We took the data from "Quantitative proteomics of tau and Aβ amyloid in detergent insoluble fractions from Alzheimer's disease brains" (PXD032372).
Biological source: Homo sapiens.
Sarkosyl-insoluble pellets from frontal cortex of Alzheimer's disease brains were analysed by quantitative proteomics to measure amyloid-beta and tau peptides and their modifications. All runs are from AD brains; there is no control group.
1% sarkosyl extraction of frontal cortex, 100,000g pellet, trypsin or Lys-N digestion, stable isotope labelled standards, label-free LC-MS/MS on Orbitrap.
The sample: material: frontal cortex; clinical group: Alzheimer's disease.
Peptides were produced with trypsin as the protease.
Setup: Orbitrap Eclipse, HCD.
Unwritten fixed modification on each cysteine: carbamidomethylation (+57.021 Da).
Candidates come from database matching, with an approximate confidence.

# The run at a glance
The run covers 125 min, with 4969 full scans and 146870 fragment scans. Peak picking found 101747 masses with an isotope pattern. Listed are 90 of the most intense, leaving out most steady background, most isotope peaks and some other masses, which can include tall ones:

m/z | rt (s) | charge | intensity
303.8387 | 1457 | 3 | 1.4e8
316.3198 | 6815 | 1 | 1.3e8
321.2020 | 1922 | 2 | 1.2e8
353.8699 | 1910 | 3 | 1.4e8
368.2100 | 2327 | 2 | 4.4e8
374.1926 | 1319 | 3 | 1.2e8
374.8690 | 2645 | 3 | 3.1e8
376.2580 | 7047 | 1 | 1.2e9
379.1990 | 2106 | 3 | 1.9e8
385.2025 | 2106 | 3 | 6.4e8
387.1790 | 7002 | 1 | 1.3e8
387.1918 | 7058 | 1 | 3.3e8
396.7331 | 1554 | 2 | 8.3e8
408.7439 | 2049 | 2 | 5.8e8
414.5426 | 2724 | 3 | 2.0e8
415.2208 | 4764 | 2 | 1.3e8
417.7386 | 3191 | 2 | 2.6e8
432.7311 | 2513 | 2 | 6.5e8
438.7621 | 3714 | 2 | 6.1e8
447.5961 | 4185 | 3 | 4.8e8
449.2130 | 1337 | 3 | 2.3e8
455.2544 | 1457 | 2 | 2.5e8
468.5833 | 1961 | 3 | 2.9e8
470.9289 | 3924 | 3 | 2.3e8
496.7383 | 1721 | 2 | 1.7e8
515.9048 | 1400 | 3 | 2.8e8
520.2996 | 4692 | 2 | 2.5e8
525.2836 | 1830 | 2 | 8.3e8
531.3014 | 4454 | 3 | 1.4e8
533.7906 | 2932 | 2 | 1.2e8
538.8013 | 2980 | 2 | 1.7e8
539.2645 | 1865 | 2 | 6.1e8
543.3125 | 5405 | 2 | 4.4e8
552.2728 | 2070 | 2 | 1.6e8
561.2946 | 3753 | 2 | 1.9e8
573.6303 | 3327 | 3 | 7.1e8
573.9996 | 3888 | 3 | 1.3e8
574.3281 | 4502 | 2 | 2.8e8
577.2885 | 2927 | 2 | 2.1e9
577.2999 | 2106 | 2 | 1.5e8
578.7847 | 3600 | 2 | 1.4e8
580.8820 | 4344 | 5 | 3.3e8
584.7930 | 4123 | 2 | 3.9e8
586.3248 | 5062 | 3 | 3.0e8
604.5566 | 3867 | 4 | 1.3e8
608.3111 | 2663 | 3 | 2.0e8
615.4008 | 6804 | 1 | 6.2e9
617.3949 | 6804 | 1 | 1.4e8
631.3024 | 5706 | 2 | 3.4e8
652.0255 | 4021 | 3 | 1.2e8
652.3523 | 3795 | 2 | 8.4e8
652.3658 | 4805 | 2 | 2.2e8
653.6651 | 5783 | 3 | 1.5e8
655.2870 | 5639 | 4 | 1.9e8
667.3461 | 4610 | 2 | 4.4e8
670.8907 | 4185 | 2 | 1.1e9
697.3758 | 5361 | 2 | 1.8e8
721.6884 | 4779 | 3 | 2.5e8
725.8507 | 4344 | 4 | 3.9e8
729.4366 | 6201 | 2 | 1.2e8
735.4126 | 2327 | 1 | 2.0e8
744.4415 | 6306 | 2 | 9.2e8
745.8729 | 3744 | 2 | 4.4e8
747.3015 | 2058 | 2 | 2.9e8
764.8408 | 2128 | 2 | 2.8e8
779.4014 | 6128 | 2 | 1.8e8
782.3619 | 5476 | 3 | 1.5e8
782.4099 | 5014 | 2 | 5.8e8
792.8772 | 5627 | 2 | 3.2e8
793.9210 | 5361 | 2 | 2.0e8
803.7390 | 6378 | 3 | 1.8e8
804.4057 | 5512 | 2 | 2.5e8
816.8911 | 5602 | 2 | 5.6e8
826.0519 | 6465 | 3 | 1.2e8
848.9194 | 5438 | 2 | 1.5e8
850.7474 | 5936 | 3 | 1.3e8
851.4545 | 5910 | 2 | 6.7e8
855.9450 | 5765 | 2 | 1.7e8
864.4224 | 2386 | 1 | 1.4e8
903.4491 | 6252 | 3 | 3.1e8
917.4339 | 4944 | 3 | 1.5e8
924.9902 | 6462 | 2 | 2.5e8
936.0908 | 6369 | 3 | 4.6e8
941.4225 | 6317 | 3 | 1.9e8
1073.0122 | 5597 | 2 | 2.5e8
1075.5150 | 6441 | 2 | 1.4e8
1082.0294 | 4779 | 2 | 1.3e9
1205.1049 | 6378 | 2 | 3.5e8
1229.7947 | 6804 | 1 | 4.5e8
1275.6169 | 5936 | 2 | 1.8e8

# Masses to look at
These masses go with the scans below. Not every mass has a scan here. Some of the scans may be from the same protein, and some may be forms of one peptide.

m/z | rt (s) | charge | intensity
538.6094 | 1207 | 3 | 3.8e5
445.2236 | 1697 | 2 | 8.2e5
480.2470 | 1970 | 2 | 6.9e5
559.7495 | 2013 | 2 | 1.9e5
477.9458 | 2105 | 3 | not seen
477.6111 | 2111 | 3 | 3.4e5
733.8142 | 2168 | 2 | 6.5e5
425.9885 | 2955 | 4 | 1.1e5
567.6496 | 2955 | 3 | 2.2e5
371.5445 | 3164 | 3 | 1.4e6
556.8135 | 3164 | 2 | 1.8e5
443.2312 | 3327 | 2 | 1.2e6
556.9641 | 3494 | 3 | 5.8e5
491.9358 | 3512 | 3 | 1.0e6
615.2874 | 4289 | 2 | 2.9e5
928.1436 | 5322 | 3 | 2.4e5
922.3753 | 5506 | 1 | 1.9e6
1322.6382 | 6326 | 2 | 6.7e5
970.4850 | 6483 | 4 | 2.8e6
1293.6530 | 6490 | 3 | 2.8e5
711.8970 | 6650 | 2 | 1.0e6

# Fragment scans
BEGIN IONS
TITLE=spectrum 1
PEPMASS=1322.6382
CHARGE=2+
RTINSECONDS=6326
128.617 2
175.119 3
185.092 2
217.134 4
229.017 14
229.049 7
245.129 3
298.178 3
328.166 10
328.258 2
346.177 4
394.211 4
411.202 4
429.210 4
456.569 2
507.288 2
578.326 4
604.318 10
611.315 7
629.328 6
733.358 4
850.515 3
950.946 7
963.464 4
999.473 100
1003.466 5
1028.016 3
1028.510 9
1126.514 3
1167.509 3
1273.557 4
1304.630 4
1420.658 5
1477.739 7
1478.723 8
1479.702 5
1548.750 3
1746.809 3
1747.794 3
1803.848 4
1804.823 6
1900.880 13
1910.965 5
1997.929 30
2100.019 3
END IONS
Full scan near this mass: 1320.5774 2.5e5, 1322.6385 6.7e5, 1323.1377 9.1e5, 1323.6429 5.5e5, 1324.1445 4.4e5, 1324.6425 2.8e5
Annotation: 175.12: y1 | 604.32: y5 | 733.36: y6 | 963.46: y8 | 1126.51: y9 | 1420.66: y11 | 1746.81: y14 | 1803.85: y15 | 1900.88: y16 | 950.95: y16++ | 1997.93: y17 | 999.47: y17++ | 298.18: b3 | 629.33: b6-H2O | 217.13: int PF-CO | 245.13: int PF | 328.17: int PFT-H2O | 346.18: int PFT
Putative IDs:
1. SLPFTTPPGPTQFFYTEEPQGFR [99%]
From: Apical junction component 1 homolog (AJM1, C9J069)

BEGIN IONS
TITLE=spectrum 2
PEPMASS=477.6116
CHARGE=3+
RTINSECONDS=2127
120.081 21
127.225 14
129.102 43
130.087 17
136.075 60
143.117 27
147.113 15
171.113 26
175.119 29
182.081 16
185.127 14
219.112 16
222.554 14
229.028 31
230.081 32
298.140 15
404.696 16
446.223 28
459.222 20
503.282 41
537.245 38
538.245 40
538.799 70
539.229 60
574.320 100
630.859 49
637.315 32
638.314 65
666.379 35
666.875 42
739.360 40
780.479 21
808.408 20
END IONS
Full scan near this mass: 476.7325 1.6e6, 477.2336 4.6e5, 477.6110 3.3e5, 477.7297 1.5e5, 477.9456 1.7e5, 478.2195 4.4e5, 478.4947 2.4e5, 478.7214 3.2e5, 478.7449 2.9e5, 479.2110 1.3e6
Annotation: 175.12: y1 | 503.28: y10++ | 538.80: y11++ | 574.32: y12++ | 630.86: y13++ | 666.38: y14++ | 171.11: b2 | 143.12: a2 | 666.88: y14++ isotope
Putative IDs:
1. VALAAGSPARPPPAR [90%]
From: Apical junction component 1 homolog (AJM1, C9J069)

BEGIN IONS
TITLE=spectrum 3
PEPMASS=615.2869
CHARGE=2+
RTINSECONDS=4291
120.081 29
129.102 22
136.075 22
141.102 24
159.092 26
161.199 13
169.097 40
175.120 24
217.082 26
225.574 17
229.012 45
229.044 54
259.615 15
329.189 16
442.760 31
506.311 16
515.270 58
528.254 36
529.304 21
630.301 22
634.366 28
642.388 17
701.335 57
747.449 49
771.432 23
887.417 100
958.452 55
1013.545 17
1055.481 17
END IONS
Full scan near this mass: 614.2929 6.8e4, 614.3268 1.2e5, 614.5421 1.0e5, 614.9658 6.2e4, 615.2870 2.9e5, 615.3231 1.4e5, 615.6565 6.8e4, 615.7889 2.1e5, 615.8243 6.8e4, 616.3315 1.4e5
Annotation: 175.12: y1 | 329.19: y3 | 515.27: y4 | 630.30: y5 | 701.34: y6 | 887.42: y7 | 958.45: y8 | 528.25: y9++ | 141.10: int PA-CO | 169.10: int PA | 159.09: immonium W
Putative IDs:
1. SSPAWADWGPR [99%]
From: Apical junction component 1 homolog (AJM1, C9J069)

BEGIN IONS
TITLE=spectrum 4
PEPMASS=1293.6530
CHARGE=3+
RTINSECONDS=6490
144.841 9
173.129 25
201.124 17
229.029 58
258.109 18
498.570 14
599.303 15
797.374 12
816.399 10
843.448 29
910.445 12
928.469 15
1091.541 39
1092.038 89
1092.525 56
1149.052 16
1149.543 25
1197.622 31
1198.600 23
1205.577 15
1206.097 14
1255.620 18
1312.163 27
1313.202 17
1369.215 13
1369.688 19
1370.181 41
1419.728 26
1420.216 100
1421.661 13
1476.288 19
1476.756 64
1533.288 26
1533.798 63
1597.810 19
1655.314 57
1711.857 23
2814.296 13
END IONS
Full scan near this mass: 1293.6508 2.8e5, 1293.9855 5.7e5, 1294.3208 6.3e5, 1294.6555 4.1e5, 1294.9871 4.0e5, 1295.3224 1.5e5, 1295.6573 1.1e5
Annotation: 843.45: y7 | 1197.62: y11 | 599.30: y11++ | 1091.54: y21++ | 1149.05: y22++ | 1205.58: y23++ | 1419.73: y27++ | 201.12: b2 | 928.47: b8 | 1655.31: b31++ | 797.37: b7-H2O | 910.45: b8-H2O | 173.13: a2 | 258.11: int AAD | 1092.04: y21++ isotope
Putative IDs:
1. SLEQLDELITDLVIDSRPTAGQASEPAADCLGPQLR [90%]
From: Apical junction component 1 homolog (AJM1, C9J069)

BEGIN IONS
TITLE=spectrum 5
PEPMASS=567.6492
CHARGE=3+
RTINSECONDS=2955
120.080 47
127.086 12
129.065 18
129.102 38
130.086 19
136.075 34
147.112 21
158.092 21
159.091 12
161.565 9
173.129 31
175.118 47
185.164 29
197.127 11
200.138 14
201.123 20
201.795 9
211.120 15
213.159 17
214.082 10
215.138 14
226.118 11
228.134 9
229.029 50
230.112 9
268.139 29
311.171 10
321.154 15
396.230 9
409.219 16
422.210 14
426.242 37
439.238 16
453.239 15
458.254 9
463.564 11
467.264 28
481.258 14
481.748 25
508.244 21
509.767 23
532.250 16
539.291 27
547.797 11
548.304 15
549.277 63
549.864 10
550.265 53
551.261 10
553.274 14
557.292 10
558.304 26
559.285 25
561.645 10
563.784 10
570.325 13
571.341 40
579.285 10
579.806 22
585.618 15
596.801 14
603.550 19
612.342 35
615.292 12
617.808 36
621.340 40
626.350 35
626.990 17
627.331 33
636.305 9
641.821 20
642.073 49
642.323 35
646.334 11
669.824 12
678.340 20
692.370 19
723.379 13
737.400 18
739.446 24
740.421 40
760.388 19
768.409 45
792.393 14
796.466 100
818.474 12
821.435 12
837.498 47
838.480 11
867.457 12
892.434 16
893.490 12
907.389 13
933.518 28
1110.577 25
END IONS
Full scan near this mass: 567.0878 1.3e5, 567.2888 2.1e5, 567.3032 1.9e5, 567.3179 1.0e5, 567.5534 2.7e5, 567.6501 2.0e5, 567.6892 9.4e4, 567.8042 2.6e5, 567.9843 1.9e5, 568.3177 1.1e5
Annotation: 175.12: y1 | 426.24: y4 | 626.35: y6 | 739.45: y7 | 796.47: y8 | 933.52: y9 | 467.26: y9++ | 737.40: y14++ | 396.23: b4 | 621.34: b6 | 311.17: b6++ | 768.41: b7 | 453.24: b8++ | 481.75: b9++ | 158.09: y1-NH3 | 409.22: y4-NH3 | 458.25: y9-H2O++ | 211.12: b2-NH3 | 579.81: b11-H2O++ | 740.42: a7 | 561.65: precursor-H2O+++ | 120.08: immonium F
Putative IDs:
1. ARPAPQFHGLTVPGPR [99%]
From: Apical junction component 1 homolog (AJM1, C9J069)

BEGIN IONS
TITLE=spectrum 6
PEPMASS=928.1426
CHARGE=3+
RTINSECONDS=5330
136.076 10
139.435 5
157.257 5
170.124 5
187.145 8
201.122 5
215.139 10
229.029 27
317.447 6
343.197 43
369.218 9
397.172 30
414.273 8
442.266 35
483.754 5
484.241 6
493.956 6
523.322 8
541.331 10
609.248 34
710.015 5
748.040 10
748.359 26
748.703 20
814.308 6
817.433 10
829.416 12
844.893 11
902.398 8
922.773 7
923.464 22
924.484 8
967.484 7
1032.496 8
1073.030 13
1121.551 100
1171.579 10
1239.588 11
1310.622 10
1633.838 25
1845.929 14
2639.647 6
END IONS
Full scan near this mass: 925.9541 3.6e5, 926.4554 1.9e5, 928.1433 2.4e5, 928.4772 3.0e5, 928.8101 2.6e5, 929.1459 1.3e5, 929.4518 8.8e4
Annotation: 369.22: y3 | 829.42: y9 | 1239.59: y12 | 1310.62: y13 | 1633.84: y16 | 817.43: y16++ | 1845.93: y18 | 923.46: y18++ | 1073.03: y21++ | 1121.55: y22++ | 215.14: b2 | 343.20: b3 | 442.27: b4 | 541.33: b5 | 523.32: b5-H2O | 187.15: a2 | 414.27: a4 | 397.17: int PPSD | 609.25: int PPSDPD
Putative IDs:
1. TLQVVPPSDPDPLLASWHGGTGTSPPR [90%]
From: Apical junction component 1 homolog (AJM1, C9J069)

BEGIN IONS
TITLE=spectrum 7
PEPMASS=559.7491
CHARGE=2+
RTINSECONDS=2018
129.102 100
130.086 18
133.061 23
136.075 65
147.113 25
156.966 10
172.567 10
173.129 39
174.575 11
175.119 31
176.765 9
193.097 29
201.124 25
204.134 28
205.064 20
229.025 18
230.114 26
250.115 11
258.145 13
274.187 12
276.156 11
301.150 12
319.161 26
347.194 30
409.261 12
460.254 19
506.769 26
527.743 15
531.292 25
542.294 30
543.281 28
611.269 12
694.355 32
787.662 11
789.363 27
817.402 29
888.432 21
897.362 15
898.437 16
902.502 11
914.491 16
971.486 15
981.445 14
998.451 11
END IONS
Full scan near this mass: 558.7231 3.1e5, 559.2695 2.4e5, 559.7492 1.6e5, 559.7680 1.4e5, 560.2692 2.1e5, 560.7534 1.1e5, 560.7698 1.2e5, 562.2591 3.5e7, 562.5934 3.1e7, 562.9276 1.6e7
Annotation: 175.12: y1 | 274.19: y2 | 460.25: y4 | 531.29: y5 | 694.36: y6 | 205.06: b2 | 136.08: immonium Y
Putative IDs:
1. M[Oxidation]GGYYAGEVR [99%]
From: Apical junction component 1 homolog (AJM1, C9J069)

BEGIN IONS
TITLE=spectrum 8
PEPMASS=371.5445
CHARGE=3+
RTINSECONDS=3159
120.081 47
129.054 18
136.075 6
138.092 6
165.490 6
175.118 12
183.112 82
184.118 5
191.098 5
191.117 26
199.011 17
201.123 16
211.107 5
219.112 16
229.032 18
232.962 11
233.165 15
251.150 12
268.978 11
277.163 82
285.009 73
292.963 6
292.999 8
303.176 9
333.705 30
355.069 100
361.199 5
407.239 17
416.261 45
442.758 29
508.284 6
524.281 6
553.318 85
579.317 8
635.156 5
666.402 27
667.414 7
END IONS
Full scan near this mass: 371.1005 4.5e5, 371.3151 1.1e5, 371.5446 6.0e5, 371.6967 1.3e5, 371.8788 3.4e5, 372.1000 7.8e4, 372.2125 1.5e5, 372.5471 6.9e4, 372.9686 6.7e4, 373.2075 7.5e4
Annotation: 175.12: y1 | 303.18: y2 | 416.26: y3 | 553.32: y4 | 277.16: y4++ | 666.40: y5 | 333.71: y5++ | 407.24: y6++ | 442.76: y7++ | 211.11: b2-H2O | 201.12: a2 | 191.12: int AF-CO | 219.11: int AF | 251.15: int IH | 120.08: immonium F
Putative IDs:
1. EVAFIHIQR [99%]
From: Apical junction component 1 homolog (AJM1, C9J069)

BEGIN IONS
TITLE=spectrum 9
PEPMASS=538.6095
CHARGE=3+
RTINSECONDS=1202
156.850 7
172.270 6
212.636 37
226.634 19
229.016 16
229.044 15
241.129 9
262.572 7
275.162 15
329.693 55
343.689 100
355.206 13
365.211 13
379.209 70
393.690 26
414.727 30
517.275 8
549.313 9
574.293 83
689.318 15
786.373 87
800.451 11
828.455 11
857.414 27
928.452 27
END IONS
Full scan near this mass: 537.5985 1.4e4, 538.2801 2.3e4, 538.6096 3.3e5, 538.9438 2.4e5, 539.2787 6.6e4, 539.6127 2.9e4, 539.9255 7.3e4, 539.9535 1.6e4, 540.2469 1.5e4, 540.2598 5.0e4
Annotation: 517.28: y5 | 574.29: y6 | 689.32: y7 | 786.37: y8 | 393.69: y8++ | 857.41: y9 | 928.45: y10 | 355.21: b3 | 226.63: b4++ | 549.31: b5 | 275.16: b5++ | 343.69: b6++ | 379.21: b7++ | 828.46: b8 | 414.73: b8++ | 241.13: b2-NH3 | 800.45: a8
Putative IDs:
1. TRPPPHAAPDGPTSGR [99%]
From: Apical junction component 1 homolog (AJM1, C9J069)

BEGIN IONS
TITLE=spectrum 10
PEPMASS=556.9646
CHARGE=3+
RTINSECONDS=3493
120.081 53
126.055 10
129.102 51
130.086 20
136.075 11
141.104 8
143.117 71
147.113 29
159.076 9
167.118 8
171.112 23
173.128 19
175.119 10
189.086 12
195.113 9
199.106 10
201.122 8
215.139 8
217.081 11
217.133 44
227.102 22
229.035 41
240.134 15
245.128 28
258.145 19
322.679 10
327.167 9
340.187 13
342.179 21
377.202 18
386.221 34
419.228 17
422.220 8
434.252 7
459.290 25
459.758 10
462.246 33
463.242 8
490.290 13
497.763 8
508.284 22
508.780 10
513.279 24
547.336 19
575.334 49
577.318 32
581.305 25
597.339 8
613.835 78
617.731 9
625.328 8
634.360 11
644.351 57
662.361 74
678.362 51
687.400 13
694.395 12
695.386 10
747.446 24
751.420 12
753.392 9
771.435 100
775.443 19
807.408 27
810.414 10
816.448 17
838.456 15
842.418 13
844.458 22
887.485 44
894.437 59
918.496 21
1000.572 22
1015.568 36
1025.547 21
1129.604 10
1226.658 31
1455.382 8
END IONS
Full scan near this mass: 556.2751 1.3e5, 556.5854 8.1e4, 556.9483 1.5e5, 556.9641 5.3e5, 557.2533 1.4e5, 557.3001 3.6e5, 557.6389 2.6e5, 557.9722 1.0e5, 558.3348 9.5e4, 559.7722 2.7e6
Annotation: 147.11: y1 | 377.20: y3 | 490.29: y4 | 577.32: y5 | 678.36: y6 | 807.41: y7 | 894.44: y8 | 462.25: b4 | 575.33: b5 | 662.36: b6 | 775.44: b7 | 129.10: y1-H2O | 130.09: y1-NH3 | 258.15: y2-H2O | 644.35: b6-H2O | 322.68: b6-H2O++ | 844.46: b8-H2O | 581.31: b11-H2O++ | 434.25: a4 | 547.34: a5 | 747.45: a7 | 419.23: int YAAL | 136.08: immonium Y
Putative IDs:
1. RYAALSLSETSLTEK [99%]
From: Apical junction component 1 homolog (AJM1, C9J069)
Likely also present: GLSSVPEIAEVEPSKK, charge 3, m/z 557.30; its peaks: 171.11: b2 | 459.29: y4 | 687.40: y6 | 816.45: y7 | 887.49: y8 | 1000.57: y9 | 1129.60: y10 | 1226.66: y11

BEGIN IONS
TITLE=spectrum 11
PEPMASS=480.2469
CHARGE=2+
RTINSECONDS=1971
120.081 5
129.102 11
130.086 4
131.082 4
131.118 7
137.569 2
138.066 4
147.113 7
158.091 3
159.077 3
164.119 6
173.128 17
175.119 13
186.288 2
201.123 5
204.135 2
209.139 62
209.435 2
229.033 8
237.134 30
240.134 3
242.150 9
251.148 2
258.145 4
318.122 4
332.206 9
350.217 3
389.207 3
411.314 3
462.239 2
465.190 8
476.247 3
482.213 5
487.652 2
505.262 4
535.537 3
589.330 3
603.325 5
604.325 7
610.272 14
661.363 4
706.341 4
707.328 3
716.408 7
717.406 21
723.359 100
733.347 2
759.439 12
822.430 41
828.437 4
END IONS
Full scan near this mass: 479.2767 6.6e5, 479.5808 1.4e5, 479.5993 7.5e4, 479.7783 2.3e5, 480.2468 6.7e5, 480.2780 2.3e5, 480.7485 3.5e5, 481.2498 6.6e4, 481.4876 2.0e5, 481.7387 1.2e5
Annotation: 175.12: y1 | 482.21: y3 | 610.27: y4 | 723.36: y5 | 822.43: y6 | 237.13: b2 | 350.22: b3 | 158.09: y1-NH3 | 318.12: y2-NH3 | 465.19: y3-NH3 | 706.34: y5-NH3 | 332.21: b3-H2O | 209.14: a2 | 242.15: int LQ | 120.08: immonium F
Putative IDs:
1. HVLQFCR [99%]
From: Apical junction component 1 homolog (AJM1, C9J069)

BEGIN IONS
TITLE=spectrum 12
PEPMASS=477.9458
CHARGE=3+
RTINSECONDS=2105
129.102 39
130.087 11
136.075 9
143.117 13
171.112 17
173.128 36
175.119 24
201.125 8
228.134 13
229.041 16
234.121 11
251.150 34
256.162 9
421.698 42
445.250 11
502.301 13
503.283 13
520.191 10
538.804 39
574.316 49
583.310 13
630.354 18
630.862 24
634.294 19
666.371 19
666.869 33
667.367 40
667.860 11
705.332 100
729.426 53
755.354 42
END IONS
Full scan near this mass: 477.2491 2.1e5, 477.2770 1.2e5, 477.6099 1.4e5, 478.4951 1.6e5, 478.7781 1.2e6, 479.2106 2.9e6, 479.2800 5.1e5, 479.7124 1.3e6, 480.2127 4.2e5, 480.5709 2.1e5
Annotation: 175.12: y1 | 503.28: y10++ | 538.80: y11++ | 574.32: y12++ | 630.86: y13++ | 666.37: y14++ | 171.11: b2 | 667.37: b8 | 143.12: a2 | 666.87: y14++ isotope
Putative IDs:
1. VALAAGSPARPPPAR picked at isotope +1 [99%]
From: Apical junction component 1 homolog (AJM1, C9J069)

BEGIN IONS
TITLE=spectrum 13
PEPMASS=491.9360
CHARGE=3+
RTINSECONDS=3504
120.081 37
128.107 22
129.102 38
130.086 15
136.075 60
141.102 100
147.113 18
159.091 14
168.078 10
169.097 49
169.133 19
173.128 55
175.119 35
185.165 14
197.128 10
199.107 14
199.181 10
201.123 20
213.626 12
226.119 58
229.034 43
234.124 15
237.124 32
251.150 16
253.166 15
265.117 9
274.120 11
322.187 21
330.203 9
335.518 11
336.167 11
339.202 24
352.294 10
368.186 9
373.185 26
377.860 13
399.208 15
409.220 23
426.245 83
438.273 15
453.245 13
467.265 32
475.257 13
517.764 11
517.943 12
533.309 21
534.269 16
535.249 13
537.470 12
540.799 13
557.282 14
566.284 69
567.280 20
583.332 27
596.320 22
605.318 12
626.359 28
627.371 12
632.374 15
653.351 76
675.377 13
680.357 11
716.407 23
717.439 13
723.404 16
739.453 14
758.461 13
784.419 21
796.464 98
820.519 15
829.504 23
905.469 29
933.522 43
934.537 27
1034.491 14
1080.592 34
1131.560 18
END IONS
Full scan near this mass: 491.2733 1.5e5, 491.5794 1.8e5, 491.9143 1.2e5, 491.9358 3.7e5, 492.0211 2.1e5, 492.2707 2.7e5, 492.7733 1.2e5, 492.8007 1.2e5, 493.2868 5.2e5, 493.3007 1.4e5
Against scan 5, this peptide measures about 227.14 Da lighter. The peaks in common include scan 5's y1, y4, y6, y7, y8, y9 and y9++. Moved by the same mass, divided by the ion's charge: scan 5's b4 to 169.10 (b2 here), b9++ to 368.19 (b7++ here).
Annotation: 175.12: y1 | 426.25: y4 | 213.63: y4++ | 626.36: y6 | 739.45: y7 | 796.46: y8 | 933.52: y9 | 467.27: y9++ | 1080.59: y10 | 540.80: y10++ | 653.35: y12++ | 169.10: b2 | 368.19: b7++ | 409.22: y4-NH3 | 596.32: y11-NH3++ | 680.36: y13-NH3++ | 141.10: a2 | 373.19: int PQF | 120.08: immonium F
Putative IDs:
1. PAPQFHGLTVPGPR [99%]
From: Apical junction component 1 homolog (AJM1, C9J069)

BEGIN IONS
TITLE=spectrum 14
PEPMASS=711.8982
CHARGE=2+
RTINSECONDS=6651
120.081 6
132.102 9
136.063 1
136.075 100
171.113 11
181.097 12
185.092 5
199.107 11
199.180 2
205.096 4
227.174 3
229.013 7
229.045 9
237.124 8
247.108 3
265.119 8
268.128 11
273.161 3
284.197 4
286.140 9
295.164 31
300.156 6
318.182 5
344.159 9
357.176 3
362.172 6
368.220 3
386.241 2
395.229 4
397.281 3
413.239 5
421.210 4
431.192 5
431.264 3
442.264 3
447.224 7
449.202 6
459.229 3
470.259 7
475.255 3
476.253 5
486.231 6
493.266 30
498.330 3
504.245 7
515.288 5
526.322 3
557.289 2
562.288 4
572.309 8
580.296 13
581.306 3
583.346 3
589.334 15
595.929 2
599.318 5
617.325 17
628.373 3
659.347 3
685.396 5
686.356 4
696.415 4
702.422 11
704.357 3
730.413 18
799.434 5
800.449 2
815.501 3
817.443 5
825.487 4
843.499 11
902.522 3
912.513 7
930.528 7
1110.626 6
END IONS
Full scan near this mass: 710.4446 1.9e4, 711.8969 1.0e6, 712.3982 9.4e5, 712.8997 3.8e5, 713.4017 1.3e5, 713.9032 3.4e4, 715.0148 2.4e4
Annotation: 132.10: y1 | 295.16: y2 | 493.27: y4 | 580.30: y5 | 205.10: b2 | 318.18: b3 | 447.22: b4 | 504.25: b5 | 617.33: b6 | 730.41: b7 | 843.50: b8 | 930.53: b9 | 475.26: y4-H2O | 562.29: y5-H2O | 486.23: b5-H2O | 599.32: b6-H2O | 825.49: b8-H2O | 912.51: b9-H2O | 1110.63: b11-H2O | 476.25: a5 | 589.33: a6 | 702.42: a7 | 815.50: a8 | 171.11: int GL | 181.10: int PT-H2O | 185.09: int SP | 199.11: int PT | 199.18: int LL-CO | 227.17: int LL | 237.12: int TY-CO | 247.11: int TY-H2O | 265.12: int TY | 268.13: int SPT-H2O | 284.20: int GLL | 286.14: int SPT | 300.16: int GLE | 344.16: int PTY-H2O | 357.18: int GLEG | 362.17: int PTY | 397.28: int GLLL | 413.24: int LEGL | 449.20: int SPTY | 120.08: immonium F | 136.08: immonium Y
Putative IDs:
1. FGLEGLLLSPTYL [99%]
From: Apical junction component 1 homolog (AJM1, C9J069)

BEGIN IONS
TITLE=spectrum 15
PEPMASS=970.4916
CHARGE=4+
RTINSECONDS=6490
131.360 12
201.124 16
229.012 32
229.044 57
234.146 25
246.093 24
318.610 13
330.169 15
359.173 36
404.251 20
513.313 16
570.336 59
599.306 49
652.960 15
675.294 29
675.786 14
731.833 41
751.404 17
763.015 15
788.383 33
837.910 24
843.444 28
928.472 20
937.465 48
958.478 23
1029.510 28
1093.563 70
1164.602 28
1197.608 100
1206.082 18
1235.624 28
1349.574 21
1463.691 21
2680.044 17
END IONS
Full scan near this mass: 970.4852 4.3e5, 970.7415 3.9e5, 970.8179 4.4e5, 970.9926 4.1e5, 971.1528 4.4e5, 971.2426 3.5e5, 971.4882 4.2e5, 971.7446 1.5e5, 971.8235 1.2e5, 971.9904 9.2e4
Same neutral mass as scan 4, in a different charge state and at about the same time. Shared peaks include that scan's b2, b8, y7, y11 and y11++.
Annotation: 513.31: y4 | 570.34: y5 | 843.44: y7 | 958.48: y8 | 1029.51: y9 | 1197.61: y11 | 599.31: y11++ | 201.12: b2 | 330.17: b3 | 928.47: b8
Putative IDs:
1. SLEQLDELITDLVIDSRPTAGQASEPAADCLGPQLR [90%]
From: Apical junction component 1 homolog (AJM1, C9J069)

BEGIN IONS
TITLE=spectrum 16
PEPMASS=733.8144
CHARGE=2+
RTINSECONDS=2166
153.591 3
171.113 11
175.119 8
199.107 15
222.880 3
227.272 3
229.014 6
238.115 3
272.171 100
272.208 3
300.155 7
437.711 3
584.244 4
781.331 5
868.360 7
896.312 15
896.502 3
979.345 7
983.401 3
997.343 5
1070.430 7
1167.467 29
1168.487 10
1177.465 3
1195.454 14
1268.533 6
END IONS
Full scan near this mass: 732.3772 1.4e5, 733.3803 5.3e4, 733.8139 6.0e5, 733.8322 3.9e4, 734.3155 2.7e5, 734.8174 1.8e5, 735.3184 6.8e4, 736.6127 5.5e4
Annotation: 175.12: y1 | 272.17: y2 | 781.33: y6 | 868.36: y7 | 983.40: y8 | 1070.43: y9 | 1167.47: y10 | 584.24: y10++ | 1268.53: y11 | 199.11: b2 | 300.16: b3 | 1195.45: b11 | 171.11: a2
Putative IDs:
1. TPTPSDSYCADPR [99%]
From: Apical junction component 1 homolog (AJM1, C9J069)

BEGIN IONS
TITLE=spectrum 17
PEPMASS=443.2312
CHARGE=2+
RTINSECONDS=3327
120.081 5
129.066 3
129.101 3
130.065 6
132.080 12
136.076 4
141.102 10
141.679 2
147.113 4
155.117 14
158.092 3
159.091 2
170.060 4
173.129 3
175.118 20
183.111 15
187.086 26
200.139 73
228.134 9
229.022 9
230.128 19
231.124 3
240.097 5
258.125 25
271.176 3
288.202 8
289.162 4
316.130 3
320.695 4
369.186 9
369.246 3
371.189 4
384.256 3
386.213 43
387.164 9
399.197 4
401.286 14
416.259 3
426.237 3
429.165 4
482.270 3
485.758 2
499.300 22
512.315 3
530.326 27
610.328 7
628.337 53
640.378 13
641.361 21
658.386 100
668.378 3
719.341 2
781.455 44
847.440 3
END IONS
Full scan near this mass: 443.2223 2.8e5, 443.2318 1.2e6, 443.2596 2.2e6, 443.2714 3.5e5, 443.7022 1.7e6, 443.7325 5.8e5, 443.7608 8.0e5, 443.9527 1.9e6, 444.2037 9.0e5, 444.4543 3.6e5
Annotation: 175.12: y1 | 289.16: y3 | 386.21: y4 | 499.30: y5 | 628.34: y6 | 258.13: b2 | 387.16: b3 | 158.09: y1-NH3 | 369.19: y4-NH3 | 482.27: y5-NH3 | 610.33: y6-H2O | 399.20: y7-NH3++ | 230.13: a2 | 159.09: immonium W
Putative IDs:
1. AWELPGGR [99%]
From: Apical junction component 1 homolog (AJM1, C9J069)

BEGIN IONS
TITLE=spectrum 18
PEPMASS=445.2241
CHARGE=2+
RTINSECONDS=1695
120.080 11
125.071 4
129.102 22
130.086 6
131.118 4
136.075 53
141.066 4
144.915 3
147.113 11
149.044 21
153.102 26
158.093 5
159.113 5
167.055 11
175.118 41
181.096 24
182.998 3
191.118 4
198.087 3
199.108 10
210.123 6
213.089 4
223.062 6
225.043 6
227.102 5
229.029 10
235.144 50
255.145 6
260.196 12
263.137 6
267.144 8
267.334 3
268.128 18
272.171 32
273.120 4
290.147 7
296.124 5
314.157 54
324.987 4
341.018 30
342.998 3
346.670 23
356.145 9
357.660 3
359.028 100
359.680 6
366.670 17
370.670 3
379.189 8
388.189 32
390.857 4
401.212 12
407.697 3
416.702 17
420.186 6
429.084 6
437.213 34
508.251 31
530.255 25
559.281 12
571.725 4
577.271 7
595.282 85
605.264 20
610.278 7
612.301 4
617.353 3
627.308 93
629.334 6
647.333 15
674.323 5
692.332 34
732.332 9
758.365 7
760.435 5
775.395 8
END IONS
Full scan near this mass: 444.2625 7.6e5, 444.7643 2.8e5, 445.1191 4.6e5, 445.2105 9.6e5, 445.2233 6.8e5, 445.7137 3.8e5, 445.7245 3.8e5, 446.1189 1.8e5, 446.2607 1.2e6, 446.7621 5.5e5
Annotation: 175.12: y1 | 272.17: y2 | 401.21: y3 | 530.26: y4 | 627.31: y5 | 314.16: y5++ | 263.14: b2 | 158.09: y1-NH3 | 255.15: y2-NH3 | 610.28: y5-NH3 | 235.14: a2 | 356.15: int PEE | 136.08: immonium Y
Putative IDs:
1. YVPEEPR [98%]
From: Apical junction component 1 homolog (AJM1, C9J069)

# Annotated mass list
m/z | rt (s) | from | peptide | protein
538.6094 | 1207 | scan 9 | TRPPPHAAPDGPTSGR | AJM1
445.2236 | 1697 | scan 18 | YVPEEPR | AJM1
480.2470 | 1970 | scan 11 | HVLQFCR | AJM1
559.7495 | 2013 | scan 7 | M[Oxidation]GGYYAGEVR | AJM1
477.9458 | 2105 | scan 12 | VALAAGSPARPPPAR picked at isotope +1 | AJM1
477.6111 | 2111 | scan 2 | VALAAGSPARPPPAR | AJM1
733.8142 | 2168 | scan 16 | TPTPSDSYCADPR | AJM1
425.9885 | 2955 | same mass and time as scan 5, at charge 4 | ARPAPQFHGLTVPGPR | AJM1
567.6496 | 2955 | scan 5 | ARPAPQFHGLTVPGPR | AJM1
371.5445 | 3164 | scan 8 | EVAFIHIQR | AJM1
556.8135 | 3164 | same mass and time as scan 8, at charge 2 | EVAFIHIQR | AJM1
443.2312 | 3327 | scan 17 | AWELPGGR | AJM1
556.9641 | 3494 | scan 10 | RYAALSLSETSLTEK | AJM1
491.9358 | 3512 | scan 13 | PAPQFHGLTVPGPR | AJM1
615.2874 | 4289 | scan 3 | SSPAWADWGPR | AJM1
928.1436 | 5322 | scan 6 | TLQVVPPSDPDPLLASWHGGTGTSPPR | AJM1
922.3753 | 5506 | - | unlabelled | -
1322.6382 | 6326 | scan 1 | SLPFTTPPGPTQFFYTEEPQGFR | AJM1
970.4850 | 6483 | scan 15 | SLEQLDELITDLVIDSRPTAGQASEPAADCLGPQLR | AJM1
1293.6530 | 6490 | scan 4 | SLEQLDELITDLVIDSRPTAGQASEPAADCLGPQLR | AJM1
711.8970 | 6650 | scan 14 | FGLEGLLLSPTYL | AJM1

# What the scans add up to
- Scans 1, 2, 3, 4, 5, 6, 7, 8, 9, 10, 11, 12, 13, 14, 15, 16, 17 and 18: 16 peptides of Apical junction component 1 homolog (AJM1, C9J069). These scans cover residues 216-231, 238-250, 269-291, 323-332, 360-366, 397-407, 411-437, 502-516, 550-573, 576-611, 721-727, 768-780, 850-864 and 896-904 of its 976 residues.